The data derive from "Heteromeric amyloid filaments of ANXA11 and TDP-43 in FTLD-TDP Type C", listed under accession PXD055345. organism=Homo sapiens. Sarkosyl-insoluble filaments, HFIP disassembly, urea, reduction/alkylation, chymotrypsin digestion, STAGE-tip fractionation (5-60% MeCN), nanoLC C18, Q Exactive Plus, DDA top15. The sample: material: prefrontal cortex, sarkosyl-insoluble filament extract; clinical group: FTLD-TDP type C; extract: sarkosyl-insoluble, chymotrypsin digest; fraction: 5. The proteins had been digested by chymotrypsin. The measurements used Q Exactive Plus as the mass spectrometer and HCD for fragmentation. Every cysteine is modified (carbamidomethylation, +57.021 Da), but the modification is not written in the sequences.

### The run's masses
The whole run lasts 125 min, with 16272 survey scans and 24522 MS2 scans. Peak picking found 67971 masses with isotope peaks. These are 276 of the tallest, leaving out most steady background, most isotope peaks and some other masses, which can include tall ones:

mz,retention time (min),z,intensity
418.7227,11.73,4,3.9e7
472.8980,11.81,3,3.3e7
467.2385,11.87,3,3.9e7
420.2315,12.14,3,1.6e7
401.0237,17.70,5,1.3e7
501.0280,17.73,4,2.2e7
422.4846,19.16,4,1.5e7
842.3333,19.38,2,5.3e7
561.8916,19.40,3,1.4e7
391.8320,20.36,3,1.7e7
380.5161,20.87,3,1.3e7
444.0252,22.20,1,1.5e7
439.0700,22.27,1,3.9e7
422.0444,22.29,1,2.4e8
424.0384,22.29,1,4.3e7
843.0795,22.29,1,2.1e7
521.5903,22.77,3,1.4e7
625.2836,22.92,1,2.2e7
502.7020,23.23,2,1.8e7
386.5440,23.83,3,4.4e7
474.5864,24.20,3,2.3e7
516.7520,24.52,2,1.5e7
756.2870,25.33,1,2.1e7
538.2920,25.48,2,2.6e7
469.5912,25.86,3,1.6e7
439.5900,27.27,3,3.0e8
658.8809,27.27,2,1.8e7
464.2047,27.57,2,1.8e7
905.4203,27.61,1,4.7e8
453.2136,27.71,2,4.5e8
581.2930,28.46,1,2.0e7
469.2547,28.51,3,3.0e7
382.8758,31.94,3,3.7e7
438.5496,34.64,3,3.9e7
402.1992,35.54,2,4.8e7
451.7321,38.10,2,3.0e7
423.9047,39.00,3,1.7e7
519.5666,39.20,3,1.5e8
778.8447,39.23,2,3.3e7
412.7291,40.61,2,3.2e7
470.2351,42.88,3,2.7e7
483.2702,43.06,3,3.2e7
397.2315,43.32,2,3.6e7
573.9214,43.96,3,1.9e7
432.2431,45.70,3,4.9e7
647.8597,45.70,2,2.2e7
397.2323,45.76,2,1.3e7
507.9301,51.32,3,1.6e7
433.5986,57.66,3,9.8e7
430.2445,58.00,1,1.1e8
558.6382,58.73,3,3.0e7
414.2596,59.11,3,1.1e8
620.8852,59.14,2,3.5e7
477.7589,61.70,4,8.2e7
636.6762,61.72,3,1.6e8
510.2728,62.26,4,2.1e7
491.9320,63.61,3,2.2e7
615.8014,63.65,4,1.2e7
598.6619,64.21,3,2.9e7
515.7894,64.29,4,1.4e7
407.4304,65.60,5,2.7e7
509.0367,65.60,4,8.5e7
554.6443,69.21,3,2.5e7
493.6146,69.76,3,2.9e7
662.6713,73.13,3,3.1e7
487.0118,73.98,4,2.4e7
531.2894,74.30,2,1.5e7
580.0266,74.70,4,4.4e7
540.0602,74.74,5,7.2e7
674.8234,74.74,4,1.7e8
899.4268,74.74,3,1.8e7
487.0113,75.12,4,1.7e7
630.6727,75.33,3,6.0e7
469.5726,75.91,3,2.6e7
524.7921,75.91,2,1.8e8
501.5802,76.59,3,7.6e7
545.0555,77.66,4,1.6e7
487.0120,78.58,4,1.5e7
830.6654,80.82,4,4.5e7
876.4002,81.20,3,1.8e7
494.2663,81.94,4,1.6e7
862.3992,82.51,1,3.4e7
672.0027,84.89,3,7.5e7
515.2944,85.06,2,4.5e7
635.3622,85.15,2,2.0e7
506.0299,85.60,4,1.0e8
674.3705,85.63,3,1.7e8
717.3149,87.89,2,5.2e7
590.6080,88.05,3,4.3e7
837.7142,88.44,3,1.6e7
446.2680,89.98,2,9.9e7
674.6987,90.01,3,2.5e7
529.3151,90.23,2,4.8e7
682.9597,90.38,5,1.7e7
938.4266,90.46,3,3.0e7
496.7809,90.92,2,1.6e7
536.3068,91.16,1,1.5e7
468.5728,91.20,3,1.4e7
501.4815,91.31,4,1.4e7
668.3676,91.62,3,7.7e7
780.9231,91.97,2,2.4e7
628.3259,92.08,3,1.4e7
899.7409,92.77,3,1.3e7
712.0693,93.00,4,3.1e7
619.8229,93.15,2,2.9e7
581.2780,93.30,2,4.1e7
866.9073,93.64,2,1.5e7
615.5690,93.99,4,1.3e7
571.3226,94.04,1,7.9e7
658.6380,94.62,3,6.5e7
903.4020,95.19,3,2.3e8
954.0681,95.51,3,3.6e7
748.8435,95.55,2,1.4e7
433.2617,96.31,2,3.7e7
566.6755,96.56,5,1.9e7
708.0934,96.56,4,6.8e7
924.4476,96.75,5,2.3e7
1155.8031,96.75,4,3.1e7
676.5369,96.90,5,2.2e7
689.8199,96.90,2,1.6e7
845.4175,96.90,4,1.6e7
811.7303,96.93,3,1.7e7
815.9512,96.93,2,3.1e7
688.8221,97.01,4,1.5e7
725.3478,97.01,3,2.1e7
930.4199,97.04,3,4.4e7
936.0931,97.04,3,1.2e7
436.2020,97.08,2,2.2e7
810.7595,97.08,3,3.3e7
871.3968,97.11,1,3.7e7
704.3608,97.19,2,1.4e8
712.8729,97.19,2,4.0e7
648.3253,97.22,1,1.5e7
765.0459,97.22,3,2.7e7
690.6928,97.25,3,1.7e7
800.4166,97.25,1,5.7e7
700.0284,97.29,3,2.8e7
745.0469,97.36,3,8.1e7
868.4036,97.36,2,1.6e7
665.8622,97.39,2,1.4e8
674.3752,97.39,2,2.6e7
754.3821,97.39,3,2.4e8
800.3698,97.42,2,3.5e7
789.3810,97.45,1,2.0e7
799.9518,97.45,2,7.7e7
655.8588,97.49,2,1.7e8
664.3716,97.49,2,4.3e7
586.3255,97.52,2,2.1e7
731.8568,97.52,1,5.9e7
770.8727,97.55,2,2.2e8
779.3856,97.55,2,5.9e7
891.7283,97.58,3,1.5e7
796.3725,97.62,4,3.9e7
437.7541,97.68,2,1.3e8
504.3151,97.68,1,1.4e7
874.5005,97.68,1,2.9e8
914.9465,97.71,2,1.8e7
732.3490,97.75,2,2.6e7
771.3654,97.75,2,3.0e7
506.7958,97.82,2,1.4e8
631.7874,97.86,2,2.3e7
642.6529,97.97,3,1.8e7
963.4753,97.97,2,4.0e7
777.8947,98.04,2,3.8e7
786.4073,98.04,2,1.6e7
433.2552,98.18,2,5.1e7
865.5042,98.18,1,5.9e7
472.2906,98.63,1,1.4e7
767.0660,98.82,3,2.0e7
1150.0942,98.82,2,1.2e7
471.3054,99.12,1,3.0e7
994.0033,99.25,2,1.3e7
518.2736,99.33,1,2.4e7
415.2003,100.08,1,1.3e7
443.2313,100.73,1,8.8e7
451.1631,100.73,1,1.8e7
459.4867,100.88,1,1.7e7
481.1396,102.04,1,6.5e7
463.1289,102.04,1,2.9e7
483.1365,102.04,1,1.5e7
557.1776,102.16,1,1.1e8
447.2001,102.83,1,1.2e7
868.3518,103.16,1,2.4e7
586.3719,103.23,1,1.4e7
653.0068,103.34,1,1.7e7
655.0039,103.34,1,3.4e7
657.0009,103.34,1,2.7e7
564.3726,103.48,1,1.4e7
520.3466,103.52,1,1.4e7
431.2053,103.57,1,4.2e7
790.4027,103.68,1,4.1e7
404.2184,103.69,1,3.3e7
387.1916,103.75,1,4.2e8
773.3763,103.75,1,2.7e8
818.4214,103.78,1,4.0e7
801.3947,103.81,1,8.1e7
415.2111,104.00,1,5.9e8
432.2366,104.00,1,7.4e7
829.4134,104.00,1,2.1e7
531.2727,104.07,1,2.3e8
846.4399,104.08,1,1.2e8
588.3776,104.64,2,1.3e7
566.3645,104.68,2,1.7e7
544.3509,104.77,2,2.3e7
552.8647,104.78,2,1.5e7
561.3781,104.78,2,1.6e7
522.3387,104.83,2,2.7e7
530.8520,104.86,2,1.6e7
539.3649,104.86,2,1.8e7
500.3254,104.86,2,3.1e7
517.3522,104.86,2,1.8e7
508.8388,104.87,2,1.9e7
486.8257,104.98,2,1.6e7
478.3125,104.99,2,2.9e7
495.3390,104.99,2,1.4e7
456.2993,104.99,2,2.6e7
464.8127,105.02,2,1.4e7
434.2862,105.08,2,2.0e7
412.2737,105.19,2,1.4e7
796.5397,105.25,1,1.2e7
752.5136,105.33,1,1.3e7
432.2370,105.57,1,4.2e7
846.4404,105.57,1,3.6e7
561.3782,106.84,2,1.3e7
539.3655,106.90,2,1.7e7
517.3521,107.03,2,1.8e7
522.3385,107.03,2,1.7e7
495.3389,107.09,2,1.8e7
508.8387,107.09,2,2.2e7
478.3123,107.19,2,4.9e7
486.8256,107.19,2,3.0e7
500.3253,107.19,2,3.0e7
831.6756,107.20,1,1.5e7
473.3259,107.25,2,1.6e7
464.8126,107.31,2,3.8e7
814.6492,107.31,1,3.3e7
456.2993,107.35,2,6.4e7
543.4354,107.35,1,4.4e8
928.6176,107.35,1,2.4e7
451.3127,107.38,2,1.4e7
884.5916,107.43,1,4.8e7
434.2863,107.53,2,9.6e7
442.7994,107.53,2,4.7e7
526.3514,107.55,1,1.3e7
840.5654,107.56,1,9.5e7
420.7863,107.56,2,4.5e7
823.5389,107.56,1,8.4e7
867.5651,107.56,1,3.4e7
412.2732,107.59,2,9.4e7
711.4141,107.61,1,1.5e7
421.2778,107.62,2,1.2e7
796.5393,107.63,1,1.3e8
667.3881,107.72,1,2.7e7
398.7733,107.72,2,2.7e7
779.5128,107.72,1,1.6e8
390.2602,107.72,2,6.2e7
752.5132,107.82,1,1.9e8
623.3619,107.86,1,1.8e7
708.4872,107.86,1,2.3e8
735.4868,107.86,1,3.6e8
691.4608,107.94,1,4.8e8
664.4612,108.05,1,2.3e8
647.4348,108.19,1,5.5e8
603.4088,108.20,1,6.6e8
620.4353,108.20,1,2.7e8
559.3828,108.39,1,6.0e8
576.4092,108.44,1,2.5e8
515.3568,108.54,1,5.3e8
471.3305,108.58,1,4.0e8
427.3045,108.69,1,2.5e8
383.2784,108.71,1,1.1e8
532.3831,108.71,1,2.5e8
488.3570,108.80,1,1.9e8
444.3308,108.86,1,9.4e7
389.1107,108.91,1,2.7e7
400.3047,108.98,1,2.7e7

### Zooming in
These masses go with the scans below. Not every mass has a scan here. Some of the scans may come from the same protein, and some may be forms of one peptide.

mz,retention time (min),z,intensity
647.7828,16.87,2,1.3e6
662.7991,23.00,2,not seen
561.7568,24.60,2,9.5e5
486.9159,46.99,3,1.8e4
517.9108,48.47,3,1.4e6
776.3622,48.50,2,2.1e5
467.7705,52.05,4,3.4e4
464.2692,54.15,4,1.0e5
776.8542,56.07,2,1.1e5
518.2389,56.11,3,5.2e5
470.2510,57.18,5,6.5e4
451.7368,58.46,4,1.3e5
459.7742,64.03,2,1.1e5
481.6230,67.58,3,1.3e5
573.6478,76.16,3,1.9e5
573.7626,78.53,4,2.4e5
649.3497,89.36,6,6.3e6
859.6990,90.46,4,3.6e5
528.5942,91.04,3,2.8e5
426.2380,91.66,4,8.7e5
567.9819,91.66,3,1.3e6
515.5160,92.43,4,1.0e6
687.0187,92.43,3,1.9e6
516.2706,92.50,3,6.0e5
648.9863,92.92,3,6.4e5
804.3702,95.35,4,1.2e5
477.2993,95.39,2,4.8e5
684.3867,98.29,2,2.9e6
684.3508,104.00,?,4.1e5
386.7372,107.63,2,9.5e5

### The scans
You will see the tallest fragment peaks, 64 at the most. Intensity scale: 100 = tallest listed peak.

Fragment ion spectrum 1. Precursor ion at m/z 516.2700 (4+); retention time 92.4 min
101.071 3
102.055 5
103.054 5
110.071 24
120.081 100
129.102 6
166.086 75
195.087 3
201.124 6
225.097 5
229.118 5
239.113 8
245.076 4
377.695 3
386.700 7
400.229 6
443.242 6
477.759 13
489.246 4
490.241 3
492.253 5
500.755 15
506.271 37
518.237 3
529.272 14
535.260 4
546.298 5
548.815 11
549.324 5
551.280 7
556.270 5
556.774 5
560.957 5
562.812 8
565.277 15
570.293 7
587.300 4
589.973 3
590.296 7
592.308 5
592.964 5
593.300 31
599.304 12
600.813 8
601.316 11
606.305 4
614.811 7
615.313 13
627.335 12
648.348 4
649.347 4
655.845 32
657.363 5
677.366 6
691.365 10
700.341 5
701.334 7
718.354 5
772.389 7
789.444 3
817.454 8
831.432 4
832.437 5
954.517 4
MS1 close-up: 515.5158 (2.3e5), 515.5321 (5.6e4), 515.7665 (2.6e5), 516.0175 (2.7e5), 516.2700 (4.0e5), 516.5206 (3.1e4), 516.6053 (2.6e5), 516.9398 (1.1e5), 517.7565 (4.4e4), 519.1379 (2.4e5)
Rank 1: RSGVEKDLDEVLQTHSVF via the M+3 peak (high)
Source protein: Ribosome maturation protein SBDS (SBDS, Q9Y3A5)
Fragment matches: 101.071 = Imm-Q; 102.055 = Imm-E; 110.071 = Imm-H; 120.081 = Imm-F; 166.086 = y1; 201.124 = int(VE-CO); 225.097 = int(HS); 229.118 = int(VE); 239.113 = int(TH); 245.076 = int(DE); 377.695 = b7-H2O 2+; 386.700 = b7 2+; 400.229 = b4; 443.242 = b8 2+; 489.246 = y4; 500.755 = b9 2+; 529.272 = b5; 556.270 = b10-H2O 2+; 556.774 = b10-H2O 2+ isotope; 565.277 = b10 2+; 590.296 = y5; 614.811 = b11 2+; 615.313 = b11 2+ isotope; 657.363 = b6; 700.341 = y6-H2O; 718.354 = y6; 772.389 = b7; 831.432 = y7; 832.437 = y7 isotope

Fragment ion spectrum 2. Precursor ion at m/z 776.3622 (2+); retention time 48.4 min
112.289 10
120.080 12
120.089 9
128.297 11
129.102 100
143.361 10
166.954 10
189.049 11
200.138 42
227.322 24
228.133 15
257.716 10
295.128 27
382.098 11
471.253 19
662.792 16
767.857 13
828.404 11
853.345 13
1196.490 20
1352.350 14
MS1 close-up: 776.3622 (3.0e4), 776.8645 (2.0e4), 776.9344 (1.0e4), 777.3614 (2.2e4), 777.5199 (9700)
Rank 1: NLKDVEEGDEKFE (high)
Source protein: Ribosome maturation protein SBDS (SBDS, Q9Y3A5)
Fragment matches: 120.080 = Imm-F; 200.138 = a2; 228.133 = b2; 295.128 = y2; 471.253 = b4; 662.792 = y11 2+; 828.404 = b7; 853.345 = y7; 1196.490 = y10

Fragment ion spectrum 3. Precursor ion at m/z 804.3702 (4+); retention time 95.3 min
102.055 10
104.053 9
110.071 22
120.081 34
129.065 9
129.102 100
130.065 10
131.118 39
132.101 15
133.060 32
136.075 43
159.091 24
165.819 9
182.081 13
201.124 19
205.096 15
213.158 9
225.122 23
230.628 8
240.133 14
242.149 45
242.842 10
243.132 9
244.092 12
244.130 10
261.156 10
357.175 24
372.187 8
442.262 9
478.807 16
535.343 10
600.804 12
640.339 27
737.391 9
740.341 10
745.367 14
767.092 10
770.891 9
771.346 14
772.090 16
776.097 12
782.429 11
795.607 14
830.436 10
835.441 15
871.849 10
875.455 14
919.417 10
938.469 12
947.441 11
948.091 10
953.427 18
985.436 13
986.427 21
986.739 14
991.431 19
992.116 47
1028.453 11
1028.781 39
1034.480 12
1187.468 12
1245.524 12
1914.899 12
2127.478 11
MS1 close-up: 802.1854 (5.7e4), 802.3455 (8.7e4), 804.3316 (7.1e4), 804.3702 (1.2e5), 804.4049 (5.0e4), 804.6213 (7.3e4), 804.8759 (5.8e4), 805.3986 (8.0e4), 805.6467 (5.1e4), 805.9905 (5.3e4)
Rank 1: no reliable match

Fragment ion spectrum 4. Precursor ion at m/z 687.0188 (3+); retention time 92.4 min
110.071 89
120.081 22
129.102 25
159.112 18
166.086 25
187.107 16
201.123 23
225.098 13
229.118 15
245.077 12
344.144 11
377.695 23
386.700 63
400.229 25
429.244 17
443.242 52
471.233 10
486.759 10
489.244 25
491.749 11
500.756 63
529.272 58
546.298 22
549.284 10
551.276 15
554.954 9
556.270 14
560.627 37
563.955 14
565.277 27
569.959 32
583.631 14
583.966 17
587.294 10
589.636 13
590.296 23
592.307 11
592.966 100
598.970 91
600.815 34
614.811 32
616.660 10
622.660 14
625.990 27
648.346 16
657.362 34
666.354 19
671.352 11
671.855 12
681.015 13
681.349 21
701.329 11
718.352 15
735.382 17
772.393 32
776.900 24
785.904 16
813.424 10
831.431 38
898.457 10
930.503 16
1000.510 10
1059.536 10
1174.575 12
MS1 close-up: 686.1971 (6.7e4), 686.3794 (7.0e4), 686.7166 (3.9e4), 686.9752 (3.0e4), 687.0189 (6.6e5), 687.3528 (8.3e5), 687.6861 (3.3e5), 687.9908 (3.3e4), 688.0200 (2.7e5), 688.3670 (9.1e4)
Rank 1: RSGVEKDLDEVLQTHSVF (high)
Source protein: Ribosome maturation protein SBDS (SBDS, Q9Y3A5)
Fragment matches: 110.071 = Imm-H; 120.081 = Imm-F; 159.112 = int(SV-CO); 166.086 = y1; 187.107 = int(SV); 201.123 = int(VE-CO); 225.098 = int(HS); 229.118 = int(VE); 245.077 = int(DE); 344.144 = int(DLD); 377.695 = b7-H2O 2+; 386.700 = b7 2+; 400.229 = b4; 443.242 = b8 2+; 471.233 = y4-H2O; 489.244 = y4; 491.749 = b9-H2O 2+; 500.756 = b9 2+; 529.272 = b5; 556.270 = b10-H2O 2+; 565.277 = b10 2+; 590.296 = y5; 614.811 = b11 2+; 657.362 = b6; 671.352 = b12 2+; 671.855 = b12 2+ isotope; 681.015 = parent-H2O 3+; 681.349 = parent-NH3 3+; 701.329 = y6-NH3; 718.352 = y6; 735.382 = b13 2+; 772.393 = b7; 776.900 = b14-H2O 2+; 785.904 = b14 2+; 813.424 = y7-H2O; 831.431 = y7; 930.503 = y8; 1000.510 = b9; 1059.536 = y9; 1174.575 = y10

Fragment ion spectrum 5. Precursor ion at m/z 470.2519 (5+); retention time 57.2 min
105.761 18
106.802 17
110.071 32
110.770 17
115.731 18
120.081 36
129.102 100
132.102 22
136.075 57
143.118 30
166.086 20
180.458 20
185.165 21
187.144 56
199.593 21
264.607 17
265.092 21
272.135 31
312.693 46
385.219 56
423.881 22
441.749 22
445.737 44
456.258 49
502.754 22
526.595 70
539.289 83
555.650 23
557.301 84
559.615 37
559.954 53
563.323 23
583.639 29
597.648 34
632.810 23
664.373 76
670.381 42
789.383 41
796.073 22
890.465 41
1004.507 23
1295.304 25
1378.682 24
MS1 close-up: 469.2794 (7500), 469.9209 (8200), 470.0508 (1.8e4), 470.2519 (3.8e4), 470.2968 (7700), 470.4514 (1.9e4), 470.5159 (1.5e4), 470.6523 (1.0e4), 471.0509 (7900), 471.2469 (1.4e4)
Rank 1: RDIATIVADKCVNPETKRPY via the M+1 peak (high)
Source protein: Ribosome maturation protein SBDS (SBDS, Q9Y3A5)
Fragment matches: 136.075 = Imm-Y; 272.135 = b2; 385.219 = b3; 445.737 = y7 2+; 456.258 = b4; 502.754 = y8 2+; 526.595 = y13 3+; 539.289 = b5-H2O; 557.301 = b5; 559.615 = y14 3+; 559.954 = y14 3+ isotope; 563.323 = y4; 664.373 = y5; 670.381 = b6; 789.383 = y13 2+; 890.465 = y7; 1004.507 = y8

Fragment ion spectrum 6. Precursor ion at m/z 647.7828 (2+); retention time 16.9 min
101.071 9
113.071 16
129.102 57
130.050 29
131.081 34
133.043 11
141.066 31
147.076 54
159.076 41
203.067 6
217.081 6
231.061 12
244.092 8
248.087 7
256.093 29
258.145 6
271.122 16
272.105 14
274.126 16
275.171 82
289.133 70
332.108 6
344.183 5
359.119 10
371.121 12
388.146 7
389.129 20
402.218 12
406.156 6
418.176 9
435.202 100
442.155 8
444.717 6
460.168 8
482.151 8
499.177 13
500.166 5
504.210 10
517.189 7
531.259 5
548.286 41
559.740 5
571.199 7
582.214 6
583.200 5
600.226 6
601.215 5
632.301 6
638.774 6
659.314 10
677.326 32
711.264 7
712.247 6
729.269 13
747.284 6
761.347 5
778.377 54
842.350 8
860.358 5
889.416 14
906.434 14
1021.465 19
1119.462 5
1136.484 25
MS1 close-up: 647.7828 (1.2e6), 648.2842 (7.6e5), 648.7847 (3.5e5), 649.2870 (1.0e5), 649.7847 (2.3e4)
Rank 1: GTDDQTEICKQ (high)
Source protein: Ribosome maturation protein SBDS (SBDS, Q9Y3A5)
Fragment matches: 101.071 = Imm-Q; 130.050 = y1-NH3; 131.081 = a2; 133.043 = Imm-C(cam); 141.066 = b2-H2O; 147.076 = y1; 159.076 = b2; 203.067 = int(DD-CO); 217.081 = int(TD); 231.061 = int(DD); 244.092 = int(DQ); 256.093 = b3-H2O; 258.145 = y2-NH3; 275.171 = y2; 289.133 = int(CK); 332.108 = int(TDD); 344.183 = int(TEI); 359.119 = int(DDQ); 371.121 = b4-H2O; 389.129 = b4; 402.218 = int(ICK); 418.176 = y3-NH3; 435.202 = y3; 444.717 = y7-H2O 2+; 460.168 = int(TDDQ); 499.177 = b5-H2O; 500.166 = b5-NH3; 504.210 = int(TEIC); 517.189 = b5; 531.259 = y4-NH3; 548.286 = y4; 559.740 = y9-H2O 2+; 600.226 = b6-H2O; 601.215 = b6-NH3; 638.774 = parent-H2O 2+; 659.314 = y5-H2O; 677.326 = y5; 729.269 = b7-H2O; 747.284 = b7; 761.347 = y6-NH3; 778.377 = y6; 842.350 = b8-H2O; 860.358 = b8; 889.416 = y7-NH3; 906.434 = y7; 1021.465 = y8; 1119.462 = y9-NH3; 1136.484 = y9

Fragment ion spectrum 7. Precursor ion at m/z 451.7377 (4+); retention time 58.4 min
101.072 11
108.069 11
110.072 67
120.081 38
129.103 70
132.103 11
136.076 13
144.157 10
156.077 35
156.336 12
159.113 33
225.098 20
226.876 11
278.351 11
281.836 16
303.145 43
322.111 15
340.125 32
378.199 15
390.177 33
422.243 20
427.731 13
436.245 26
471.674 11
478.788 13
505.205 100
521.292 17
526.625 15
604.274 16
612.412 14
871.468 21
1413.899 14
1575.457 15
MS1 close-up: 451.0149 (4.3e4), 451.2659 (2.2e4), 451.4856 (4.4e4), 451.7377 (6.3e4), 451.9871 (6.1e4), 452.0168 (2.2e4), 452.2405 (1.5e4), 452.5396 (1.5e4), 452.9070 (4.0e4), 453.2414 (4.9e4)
Rank 1: KKLNCQVIGASVDSHF via the M+1 peak (fairly high)
Source protein: Peroxiredoxin-1 (PRDX1, Q06830)
Fragment matches: 101.072 = Imm-Q; 110.072 = Imm-H; 120.081 = Imm-F; 129.103 = b2 2+; 225.098 = int(SH); 303.145 = y2; 340.125 = int(DSH); 378.199 = b6-NH3 2+; 390.177 = y3; 427.731 = b7-NH3 2+; 436.245 = b7 2+; 505.205 = y4; 521.292 = b9 2+; 604.274 = y5

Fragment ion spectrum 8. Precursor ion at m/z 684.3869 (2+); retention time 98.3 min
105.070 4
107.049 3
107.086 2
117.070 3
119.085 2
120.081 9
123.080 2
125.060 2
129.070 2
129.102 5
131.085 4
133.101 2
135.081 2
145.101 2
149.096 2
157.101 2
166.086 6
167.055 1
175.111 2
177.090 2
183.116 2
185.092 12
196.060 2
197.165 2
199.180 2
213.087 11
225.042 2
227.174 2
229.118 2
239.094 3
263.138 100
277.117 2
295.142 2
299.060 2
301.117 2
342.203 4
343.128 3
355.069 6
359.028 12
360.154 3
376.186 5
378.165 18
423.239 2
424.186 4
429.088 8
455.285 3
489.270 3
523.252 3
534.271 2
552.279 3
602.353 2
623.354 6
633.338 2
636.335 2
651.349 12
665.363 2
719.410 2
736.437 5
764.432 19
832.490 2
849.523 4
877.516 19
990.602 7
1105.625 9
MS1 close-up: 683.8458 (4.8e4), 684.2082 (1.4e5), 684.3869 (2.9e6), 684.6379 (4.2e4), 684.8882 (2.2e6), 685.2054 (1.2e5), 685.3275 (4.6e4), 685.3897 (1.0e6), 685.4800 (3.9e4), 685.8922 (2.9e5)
Rank 1: KFFEVILIDPF (fairly high)
Source protein: Large ribosomal subunit protein eL15 (RPL15, P61313)
Fragment matches: 120.081 = Imm-F; 166.086 = y1; 185.092 = int(DP-CO); 199.180 = int(IL-CO); 213.087 = int(DP); 227.174 = int(IL); 229.118 = int(EV); 263.138 = y2; 277.117 = int(FE); 295.142 = int(FF); 342.203 = int(EVI); 360.154 = y3-H2O; 376.186 = int(FEV); 378.165 = y3; 423.239 = b3; 424.186 = int(FFE); 455.285 = int(EVIL); 489.270 = int(FEVI); 523.252 = int(FFEV); 534.271 = b4-H2O; 552.279 = b4; 623.354 = a5; 633.338 = b5-H2O; 651.349 = b5; 736.437 = a6; 764.432 = b6; 849.523 = a7; 877.516 = b7; 990.602 = b8; 1105.625 = b9

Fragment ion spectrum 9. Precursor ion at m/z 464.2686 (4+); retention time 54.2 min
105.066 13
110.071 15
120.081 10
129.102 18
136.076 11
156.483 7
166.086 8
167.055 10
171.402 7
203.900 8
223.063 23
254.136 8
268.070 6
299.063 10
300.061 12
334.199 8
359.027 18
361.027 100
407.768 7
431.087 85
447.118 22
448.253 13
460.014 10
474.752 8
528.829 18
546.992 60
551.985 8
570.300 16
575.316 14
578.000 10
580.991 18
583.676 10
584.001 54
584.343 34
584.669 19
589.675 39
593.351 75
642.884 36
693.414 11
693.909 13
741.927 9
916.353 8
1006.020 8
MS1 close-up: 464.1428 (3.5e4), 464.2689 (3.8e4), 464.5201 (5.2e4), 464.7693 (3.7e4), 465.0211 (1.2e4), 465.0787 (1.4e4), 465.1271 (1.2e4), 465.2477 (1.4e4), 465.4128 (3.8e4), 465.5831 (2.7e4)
Rank 1: SQRPTVEELRERKIL (high)
Source protein: Phosphatase and actin regulator 1 (PHACTR1, Q9C0D0)
Fragment matches: 407.768 = y6 2+; 460.014 = parent-NH3 4+; 528.829 = y8 2+; 546.992 = y13 3+; 570.300 = b5; 584.343 = y9-H2O 2+; 589.675 = y14 3+; 593.351 = y9 2+; 642.884 = y10 2+; 693.414 = y11 2+; 741.927 = y12 2+

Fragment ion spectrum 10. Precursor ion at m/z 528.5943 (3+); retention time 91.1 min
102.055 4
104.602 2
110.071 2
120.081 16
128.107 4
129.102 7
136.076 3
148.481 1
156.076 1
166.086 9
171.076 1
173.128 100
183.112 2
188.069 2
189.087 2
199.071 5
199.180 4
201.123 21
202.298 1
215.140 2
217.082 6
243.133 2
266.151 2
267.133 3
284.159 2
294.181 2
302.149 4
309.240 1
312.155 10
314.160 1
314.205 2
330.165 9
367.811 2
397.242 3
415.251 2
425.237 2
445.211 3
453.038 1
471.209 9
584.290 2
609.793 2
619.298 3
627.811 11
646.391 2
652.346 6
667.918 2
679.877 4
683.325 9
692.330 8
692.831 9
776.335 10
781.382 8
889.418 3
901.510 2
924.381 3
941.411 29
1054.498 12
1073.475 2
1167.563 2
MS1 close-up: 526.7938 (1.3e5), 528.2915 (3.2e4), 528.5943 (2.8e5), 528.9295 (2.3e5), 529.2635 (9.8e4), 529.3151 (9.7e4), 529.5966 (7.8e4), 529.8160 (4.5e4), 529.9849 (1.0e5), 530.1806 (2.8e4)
Rank 1: SLESLICESRDKF (high)
Source protein: Unconventional myosin-VI (MYO6, Q9UM54)
Fragment matches: 102.055 = Imm-E; 120.081 = Imm-F; 166.086 = y1; 173.128 = a2; 183.112 = b2-H2O; 189.087 = int(ES-CO); 199.071 = int(ES-H2O); 201.123 = b2; 215.140 = int(LE-CO); 217.082 = int(ES); 243.133 = int(LE); 294.181 = y2; 312.155 = b3-H2O; 314.205 = int(SLI); 330.165 = b3; 471.209 = y7 2+; 584.290 = y9 2+; 619.298 = y10-NH3 2+; 627.811 = y10 2+; 652.346 = y5; 683.325 = y11-H2O 2+; 692.330 = y11 2+; 692.831 = y11 2+ isotope; 781.382 = y6; 924.381 = y7-NH3; 941.411 = y7; 1054.498 = y8

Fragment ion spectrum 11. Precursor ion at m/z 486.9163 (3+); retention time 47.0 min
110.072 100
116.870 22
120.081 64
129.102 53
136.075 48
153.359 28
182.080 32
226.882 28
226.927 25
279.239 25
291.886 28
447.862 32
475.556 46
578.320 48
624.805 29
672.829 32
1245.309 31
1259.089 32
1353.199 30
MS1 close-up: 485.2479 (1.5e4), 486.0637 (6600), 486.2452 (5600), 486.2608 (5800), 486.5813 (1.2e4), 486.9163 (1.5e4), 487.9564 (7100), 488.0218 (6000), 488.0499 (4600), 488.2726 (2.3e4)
Rank 1: not identified

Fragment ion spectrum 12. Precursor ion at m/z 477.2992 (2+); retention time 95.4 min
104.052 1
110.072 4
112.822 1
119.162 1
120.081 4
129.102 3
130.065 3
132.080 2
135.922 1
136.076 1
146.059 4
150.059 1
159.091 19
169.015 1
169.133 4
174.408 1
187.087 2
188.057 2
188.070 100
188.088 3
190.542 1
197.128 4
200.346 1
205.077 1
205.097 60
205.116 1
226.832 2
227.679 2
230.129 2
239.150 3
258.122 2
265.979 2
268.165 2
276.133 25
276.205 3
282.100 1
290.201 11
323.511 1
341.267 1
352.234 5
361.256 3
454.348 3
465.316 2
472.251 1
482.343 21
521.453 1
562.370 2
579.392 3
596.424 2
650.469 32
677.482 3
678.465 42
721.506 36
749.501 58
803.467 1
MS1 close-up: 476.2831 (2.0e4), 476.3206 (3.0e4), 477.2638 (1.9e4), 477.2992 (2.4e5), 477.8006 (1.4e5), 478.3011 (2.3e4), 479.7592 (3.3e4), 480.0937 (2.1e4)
Rank 1: VRILPVAW (high)
Source protein: Lactadherin (MFGE8, Q08431)
Fragment matches: 159.091 = Imm-W; 169.133 = int(PV-CO); 187.087 = y1-H2O; 197.128 = int(PV); 205.097 = y1; 239.150 = b2-NH3; 258.122 = y2-H2O; 268.165 = int(PVA); 276.133 = y2; 290.201 = b5 2+; 341.267 = a3; 352.234 = b3-NH3; 454.348 = a4; 465.316 = b4-NH3; 472.251 = y4; 482.343 = b4; 562.370 = b5-NH3; 579.392 = b5; 650.469 = a6; 678.465 = b6; 721.506 = a7; 749.501 = b7

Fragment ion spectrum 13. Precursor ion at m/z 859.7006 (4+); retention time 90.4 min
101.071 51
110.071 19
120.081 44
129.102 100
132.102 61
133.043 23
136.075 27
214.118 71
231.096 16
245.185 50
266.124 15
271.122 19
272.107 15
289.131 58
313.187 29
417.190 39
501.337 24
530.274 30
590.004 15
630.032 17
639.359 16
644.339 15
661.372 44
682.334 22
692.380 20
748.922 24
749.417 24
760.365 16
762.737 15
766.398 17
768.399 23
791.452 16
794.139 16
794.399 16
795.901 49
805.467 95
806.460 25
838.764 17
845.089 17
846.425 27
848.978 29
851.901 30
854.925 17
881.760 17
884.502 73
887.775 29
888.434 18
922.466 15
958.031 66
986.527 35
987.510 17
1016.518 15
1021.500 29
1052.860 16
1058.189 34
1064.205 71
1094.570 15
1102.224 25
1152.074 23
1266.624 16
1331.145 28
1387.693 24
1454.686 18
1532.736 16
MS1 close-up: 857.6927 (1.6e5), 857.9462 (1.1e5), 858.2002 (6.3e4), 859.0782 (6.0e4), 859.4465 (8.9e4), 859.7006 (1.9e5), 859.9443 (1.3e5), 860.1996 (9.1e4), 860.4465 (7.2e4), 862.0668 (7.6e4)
Rank 1: VNVSKGQVAKKEDLISAFGTDDQTEICKQIL via the M+1 peak (high)
Source protein: Ribosome maturation protein SBDS (SBDS, Q9Y3A5)
Fragment matches: 101.071 = Imm-Q; 120.081 = Imm-F; 132.102 = y1; 133.043 = Imm-C(cam); 214.118 = b2; 231.096 = int(TE); 245.185 = y2; 289.131 = int(CK); 313.187 = b3; 417.190 = int(CKQ); 501.337 = y4; 530.274 = int(ICKQ); 590.004 = b17 3+; 644.339 = y5-NH3; 661.372 = y5; 692.380 = b13 2+; 748.922 = b14 2+; 749.417 = b14 2+ isotope; 768.399 = b22 3+; 805.467 = b15 2+; 848.978 = b16 2+; 884.502 = b17 2+; 887.775 = b25 3+; 958.031 = b18 2+; 986.527 = b19 2+; 987.510 = y8-NH3; 1021.500 = b28 3+; 1064.205 = b29 3+; 1094.570 = b21 2+; 1387.693 = b26 2+

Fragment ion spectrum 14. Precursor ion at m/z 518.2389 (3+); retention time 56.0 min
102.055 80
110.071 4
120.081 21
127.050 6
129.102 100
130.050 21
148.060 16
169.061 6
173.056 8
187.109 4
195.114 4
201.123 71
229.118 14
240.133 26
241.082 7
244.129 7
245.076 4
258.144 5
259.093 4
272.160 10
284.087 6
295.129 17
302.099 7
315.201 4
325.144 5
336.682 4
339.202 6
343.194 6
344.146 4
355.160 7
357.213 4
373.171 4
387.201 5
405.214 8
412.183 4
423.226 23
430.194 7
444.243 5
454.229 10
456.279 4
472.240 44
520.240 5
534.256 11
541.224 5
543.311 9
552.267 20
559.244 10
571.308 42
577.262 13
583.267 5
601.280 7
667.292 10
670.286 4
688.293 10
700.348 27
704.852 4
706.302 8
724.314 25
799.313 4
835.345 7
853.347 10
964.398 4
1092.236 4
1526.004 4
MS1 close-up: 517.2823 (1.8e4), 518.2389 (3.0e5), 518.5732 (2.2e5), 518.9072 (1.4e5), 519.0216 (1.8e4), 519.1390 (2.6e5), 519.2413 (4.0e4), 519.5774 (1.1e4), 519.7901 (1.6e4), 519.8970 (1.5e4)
Compared with scan 2, this peptide measures about 0.99 Da heavier. Recurring here: scan 2's y2. Shifted by that mass: scan 2's b2 to 229.118, b4 to 472.240.
Rank 1: N[Deamidated]LKDVEEGDEKFE (high)
Source protein: Ribosome maturation protein SBDS (SBDS, Q9Y3A5)
Fragment matches: 102.055 = Imm-E; 120.081 = Imm-F; 130.050 = y1-H2O; 148.060 = y1; 173.056 = int(GD); 201.123 = a2; 229.118 = b2; 240.133 = int(EK-H2O); 241.082 = int(EE-H2O); 244.129 = int(KD); 245.076 = int(DE); 258.144 = int(EK); 259.093 = int(EE); 284.087 = int(EGD-H2O); 295.129 = y2; 302.099 = int(EGD); 325.144 = y5-H2O 2+; 339.202 = b3-H2O; 343.194 = int(KDV); 344.146 = int(DVE); 355.160 = int(DEK-H2O); 357.213 = b3; 373.171 = int(DEK); 405.214 = y3-H2O; 423.226 = y3; 430.194 = int(GDEK); 444.243 = a4; 454.229 = b4-H2O; 456.279 = int(LKDV); 472.240 = b4; 520.240 = int(DEKF); 534.256 = y4-H2O; 543.311 = a5; 552.267 = y4; 571.308 = b5; 667.292 = y5; 700.348 = b6; 706.302 = y6-H2O; 724.314 = y6; 835.345 = y7-H2O

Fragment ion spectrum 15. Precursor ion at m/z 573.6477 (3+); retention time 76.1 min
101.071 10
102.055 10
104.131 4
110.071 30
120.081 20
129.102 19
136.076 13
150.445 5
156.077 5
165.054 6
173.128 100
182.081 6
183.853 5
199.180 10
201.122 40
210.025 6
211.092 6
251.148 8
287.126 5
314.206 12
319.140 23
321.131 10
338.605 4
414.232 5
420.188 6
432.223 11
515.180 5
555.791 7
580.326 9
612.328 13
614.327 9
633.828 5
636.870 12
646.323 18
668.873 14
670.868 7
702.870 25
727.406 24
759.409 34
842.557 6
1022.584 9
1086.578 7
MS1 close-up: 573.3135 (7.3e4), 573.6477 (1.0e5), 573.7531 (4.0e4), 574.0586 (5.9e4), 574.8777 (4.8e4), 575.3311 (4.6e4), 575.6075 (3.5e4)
Rank 1: TVILIERAM[Oxidation]KDIHY via the M+1 peak (fairly high)
Source protein: Ribosome maturation protein SBDS (SBDS, Q9Y3A5)
Fragment matches: 102.055 = Imm-E; 110.071 = Imm-H; 136.076 = Imm-Y; 173.128 = a2; 182.081 = y1; 201.122 = b2; 251.148 = int(IH); 314.206 = b3; 319.140 = y2; 432.223 = y3; 614.327 = y10-CH4SO 2+; 646.323 = y10 2+; 670.868 = y11-CH4SO 2+; 702.870 = y11 2+; 727.406 = y12-CH4SO 2+; 759.409 = y12 2+

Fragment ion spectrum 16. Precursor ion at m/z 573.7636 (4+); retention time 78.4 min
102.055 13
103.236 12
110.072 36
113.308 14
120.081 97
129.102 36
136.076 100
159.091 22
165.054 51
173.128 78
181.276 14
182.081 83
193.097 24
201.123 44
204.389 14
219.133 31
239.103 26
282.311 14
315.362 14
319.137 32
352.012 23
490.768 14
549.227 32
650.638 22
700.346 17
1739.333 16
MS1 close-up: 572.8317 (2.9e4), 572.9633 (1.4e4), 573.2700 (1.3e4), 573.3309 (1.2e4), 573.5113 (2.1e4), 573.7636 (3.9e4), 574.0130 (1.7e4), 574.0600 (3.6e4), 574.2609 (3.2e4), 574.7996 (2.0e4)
Rank 1: no confident match

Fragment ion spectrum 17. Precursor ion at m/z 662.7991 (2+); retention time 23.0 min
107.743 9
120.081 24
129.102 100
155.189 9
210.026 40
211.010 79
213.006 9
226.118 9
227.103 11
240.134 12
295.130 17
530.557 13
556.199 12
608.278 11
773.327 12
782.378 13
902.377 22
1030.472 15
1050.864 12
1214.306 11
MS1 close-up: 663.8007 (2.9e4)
Rank 1: KDVEEGDEKFE (fairly high)
Source protein: Ribosome maturation protein SBDS (SBDS, Q9Y3A5)
Fragment matches: 120.081 = Imm-F; 226.118 = b2-H2O; 227.103 = b2-NH3; 295.130 = y2; 773.327 = b7; 902.377 = b8; 1030.472 = b9

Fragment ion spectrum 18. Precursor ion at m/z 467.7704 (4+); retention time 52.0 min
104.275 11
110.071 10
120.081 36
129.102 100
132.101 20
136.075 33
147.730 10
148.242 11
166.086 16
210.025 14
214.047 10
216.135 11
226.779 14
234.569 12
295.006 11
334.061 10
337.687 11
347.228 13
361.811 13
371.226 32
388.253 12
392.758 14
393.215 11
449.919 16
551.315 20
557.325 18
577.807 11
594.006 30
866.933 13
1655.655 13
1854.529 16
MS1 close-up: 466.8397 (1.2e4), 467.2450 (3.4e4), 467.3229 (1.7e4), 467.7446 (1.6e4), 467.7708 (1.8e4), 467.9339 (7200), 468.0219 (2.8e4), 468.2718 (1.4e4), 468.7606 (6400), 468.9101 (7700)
Rank 1: no confident match

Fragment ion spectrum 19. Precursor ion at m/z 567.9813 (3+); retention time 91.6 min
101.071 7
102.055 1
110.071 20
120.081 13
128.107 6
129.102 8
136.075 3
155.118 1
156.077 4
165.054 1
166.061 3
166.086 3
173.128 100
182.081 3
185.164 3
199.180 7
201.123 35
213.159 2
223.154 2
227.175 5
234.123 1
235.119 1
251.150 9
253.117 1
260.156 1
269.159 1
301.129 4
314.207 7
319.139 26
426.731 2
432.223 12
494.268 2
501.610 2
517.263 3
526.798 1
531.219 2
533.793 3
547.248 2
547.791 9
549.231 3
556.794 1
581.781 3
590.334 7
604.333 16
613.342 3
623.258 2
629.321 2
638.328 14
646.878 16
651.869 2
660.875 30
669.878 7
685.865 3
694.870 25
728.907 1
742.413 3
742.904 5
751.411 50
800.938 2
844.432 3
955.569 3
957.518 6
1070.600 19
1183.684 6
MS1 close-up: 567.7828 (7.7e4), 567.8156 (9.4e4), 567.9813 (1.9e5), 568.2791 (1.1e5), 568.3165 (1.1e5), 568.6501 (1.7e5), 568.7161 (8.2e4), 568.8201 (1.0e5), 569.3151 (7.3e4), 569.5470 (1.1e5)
Rank 1: TVILIERAMKDIHY (high)
Source protein: Ribosome maturation protein SBDS (SBDS, Q9Y3A5)
Fragment matches: 102.055 = Imm-E; 110.071 = Imm-H; 136.075 = Imm-Y; 173.128 = a2; 182.081 = y1; 185.164 = int(VI-CO); 199.180 = int(IL-CO); 201.123 = b2; 213.159 = int(VI); 223.154 = int(IH-CO); 227.175 = int(IL); 251.150 = int(IH); 301.129 = y2-H2O; 314.207 = b3; 319.139 = y2; 432.223 = y3; 494.268 = int(KDIH); 517.263 = y8 2+; 547.248 = y4; 581.781 = y9 2+; 629.321 = y10-H2O 2+; 638.328 = y10 2+; 685.865 = y11-H2O 2+; 694.870 = y11 2+; 742.413 = y12-H2O 2+; 742.904 = y12-NH3 2+; 751.411 = y12 2+; 800.938 = y13 2+

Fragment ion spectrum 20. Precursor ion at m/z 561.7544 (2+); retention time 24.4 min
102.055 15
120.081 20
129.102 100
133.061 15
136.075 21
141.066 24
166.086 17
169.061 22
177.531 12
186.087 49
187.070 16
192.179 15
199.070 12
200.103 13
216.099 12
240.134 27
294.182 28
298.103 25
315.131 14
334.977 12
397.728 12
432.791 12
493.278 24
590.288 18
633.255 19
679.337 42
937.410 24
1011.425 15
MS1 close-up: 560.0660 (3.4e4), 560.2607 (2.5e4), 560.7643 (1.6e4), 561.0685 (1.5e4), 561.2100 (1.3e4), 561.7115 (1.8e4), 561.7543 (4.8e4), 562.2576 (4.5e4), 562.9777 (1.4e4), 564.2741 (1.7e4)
Rank 1: ANEEGEAQKF (high)
Source protein: Antigen peptide transporter 1 (TAP1, Q03518)
Fragment matches: 102.055 = Imm-E; 120.081 = Imm-F; 166.086 = y1; 169.061 = b2-NH3; 186.087 = b2; 187.070 = int(EG); 200.103 = int(AQ); 294.182 = y2; 298.103 = b3-NH3; 315.131 = b3; 493.278 = y4; 679.337 = y6

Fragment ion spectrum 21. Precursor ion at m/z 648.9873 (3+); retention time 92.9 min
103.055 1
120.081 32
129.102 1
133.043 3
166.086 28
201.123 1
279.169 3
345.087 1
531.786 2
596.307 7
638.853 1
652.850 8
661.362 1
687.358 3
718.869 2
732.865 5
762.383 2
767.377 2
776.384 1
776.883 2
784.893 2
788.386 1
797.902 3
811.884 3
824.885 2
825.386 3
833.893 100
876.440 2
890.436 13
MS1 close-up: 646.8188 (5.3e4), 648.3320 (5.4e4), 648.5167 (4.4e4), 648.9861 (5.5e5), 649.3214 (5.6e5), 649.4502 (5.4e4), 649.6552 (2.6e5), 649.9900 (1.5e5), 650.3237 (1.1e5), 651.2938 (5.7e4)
Rank 1: TSITRARFEELCSDLF (fairly high)
Source protein: Heat shock 70 kDa protein 1A (HSPA1A, P0DMV8) (or a close relative)
Fragment matches: 120.081 = Imm-F; 133.043 = Imm-C(cam); 166.086 = y1; 201.123 = int(SI); 279.169 = y2; 531.786 = b9 2+; 596.307 = b10 2+; 652.850 = b11 2+; 732.865 = b12 2+; 767.377 = b13-H2O 2+; 776.384 = b13 2+; 776.883 = b13 2+ isotope; 824.885 = b14-H2O 2+; 825.386 = b14-NH3 2+; 833.893 = b14 2+; 890.436 = b15 2+

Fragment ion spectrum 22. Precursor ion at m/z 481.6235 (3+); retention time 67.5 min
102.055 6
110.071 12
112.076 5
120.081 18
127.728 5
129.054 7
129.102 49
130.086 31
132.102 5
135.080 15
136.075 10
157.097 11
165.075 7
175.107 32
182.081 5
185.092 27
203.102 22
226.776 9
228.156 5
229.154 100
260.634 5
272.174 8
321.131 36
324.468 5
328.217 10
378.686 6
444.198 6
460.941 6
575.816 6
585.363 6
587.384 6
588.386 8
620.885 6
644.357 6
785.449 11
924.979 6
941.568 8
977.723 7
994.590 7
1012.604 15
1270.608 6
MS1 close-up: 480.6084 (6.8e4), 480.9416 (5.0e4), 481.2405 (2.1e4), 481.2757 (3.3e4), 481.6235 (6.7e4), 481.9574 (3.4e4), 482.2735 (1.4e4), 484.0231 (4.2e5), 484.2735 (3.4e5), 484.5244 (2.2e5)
Rank 1: TTAGGTKGTVIKVPL (fairly high)
Source protein: Unconventional myosin-VI (MYO6, Q9UM54)
Fragment matches: 132.102 = y1; 175.107 = a2; 185.092 = b2-H2O; 203.102 = b2; 229.154 = y2; 328.217 = y3; 585.363 = y12 2+; 620.885 = y13 2+

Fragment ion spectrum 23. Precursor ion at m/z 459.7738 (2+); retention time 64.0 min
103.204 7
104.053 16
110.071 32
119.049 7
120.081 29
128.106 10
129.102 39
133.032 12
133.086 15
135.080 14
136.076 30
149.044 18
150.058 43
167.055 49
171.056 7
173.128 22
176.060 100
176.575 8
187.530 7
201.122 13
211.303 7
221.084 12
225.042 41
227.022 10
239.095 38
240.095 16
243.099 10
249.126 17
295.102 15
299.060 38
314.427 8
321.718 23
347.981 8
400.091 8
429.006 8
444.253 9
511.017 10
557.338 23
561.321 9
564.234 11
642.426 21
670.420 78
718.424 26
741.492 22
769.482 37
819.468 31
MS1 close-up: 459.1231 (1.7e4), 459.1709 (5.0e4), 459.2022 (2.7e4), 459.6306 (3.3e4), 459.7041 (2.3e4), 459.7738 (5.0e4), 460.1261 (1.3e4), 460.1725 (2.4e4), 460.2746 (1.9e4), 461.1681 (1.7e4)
Rank 1: VTSRIIVM (high)
Source protein: Auxilin (DNAJC6, O75061)
Fragment matches: 104.053 = Imm-M; 150.058 = y1; 173.128 = a2; 201.122 = b2; 249.126 = y2; 444.253 = b4; 557.338 = b5; 642.426 = a6; 670.420 = b6; 718.424 = y6; 741.492 = a7; 769.482 = b7; 819.468 = y7

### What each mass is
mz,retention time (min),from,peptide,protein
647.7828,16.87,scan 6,GTDDQTEICKQ,SBDS
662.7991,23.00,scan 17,KDVEEGDEKFE,SBDS
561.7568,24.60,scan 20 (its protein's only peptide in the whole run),ANEEGEAQKF,TAP1 (rests on one peptide)
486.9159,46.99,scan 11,unassigned,-
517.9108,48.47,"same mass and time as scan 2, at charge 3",NLKDVEEGDEKFE,SBDS
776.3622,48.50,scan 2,NLKDVEEGDEKFE,SBDS
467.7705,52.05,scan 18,unassigned,-
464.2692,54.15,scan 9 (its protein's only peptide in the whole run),SQRPTVEELRERKIL,PHACTR1 (rests on one peptide)
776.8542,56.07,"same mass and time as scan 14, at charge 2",N[Deamidated]LKDVEEGDEKFE,SBDS
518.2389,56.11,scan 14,N[Deamidated]LKDVEEGDEKFE,SBDS
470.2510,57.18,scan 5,RDIATIVADKCVNPETKRPY via the M+1 peak,SBDS
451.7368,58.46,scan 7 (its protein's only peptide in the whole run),KKLNCQVIGASVDSHF via the M+1 peak,PRDX1 (rests on one peptide)
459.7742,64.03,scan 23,VTSRIIVM,DNAJC6
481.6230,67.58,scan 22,TTAGGTKGTVIKVPL,MYO6
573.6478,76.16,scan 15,TVILIERAM[Oxidation]KDIHY via the M+1 peak,SBDS
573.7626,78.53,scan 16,unassigned,-
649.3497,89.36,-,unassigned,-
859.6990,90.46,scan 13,VNVSKGQVAKKEDLISAFGTDDQTEICKQIL via the M+1 peak,SBDS
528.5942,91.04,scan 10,SLESLICESRDKF,MYO6
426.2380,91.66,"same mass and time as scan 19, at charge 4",TVILIERAMKDIHY,SBDS
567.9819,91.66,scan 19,TVILIERAMKDIHY,SBDS
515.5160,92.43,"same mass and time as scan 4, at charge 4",RSGVEKDLDEVLQTHSVF,SBDS
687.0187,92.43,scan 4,RSGVEKDLDEVLQTHSVF,SBDS
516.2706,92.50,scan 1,RSGVEKDLDEVLQTHSVF via the M+3 peak,SBDS
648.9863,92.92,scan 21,TSITRARFEELCSDLF,HSPA1A (or a close relative)
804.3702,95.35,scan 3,unassigned,-
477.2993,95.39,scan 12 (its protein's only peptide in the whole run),VRILPVAW,MFGE8 (rests on one peptide)
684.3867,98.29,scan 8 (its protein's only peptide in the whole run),KFFEVILIDPF,RPL15 (rests on one peptide)
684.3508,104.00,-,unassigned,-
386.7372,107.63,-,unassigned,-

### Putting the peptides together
- Scans 1, 2, 4, 5, 6, 13, 14, 15, 17 and 19: 7 peptides of Ribosome maturation protein SBDS (SBDS, Q9Y3A5). These scans cover residues 40-88, 109-142 and 238-250 of its 250 residues.
- Scans 10 and 22: 2 peptides of Unconventional myosin-VI (MYO6, Q9UM54). These scans cover residues 397-411 and 604-616 of its 1294 residues.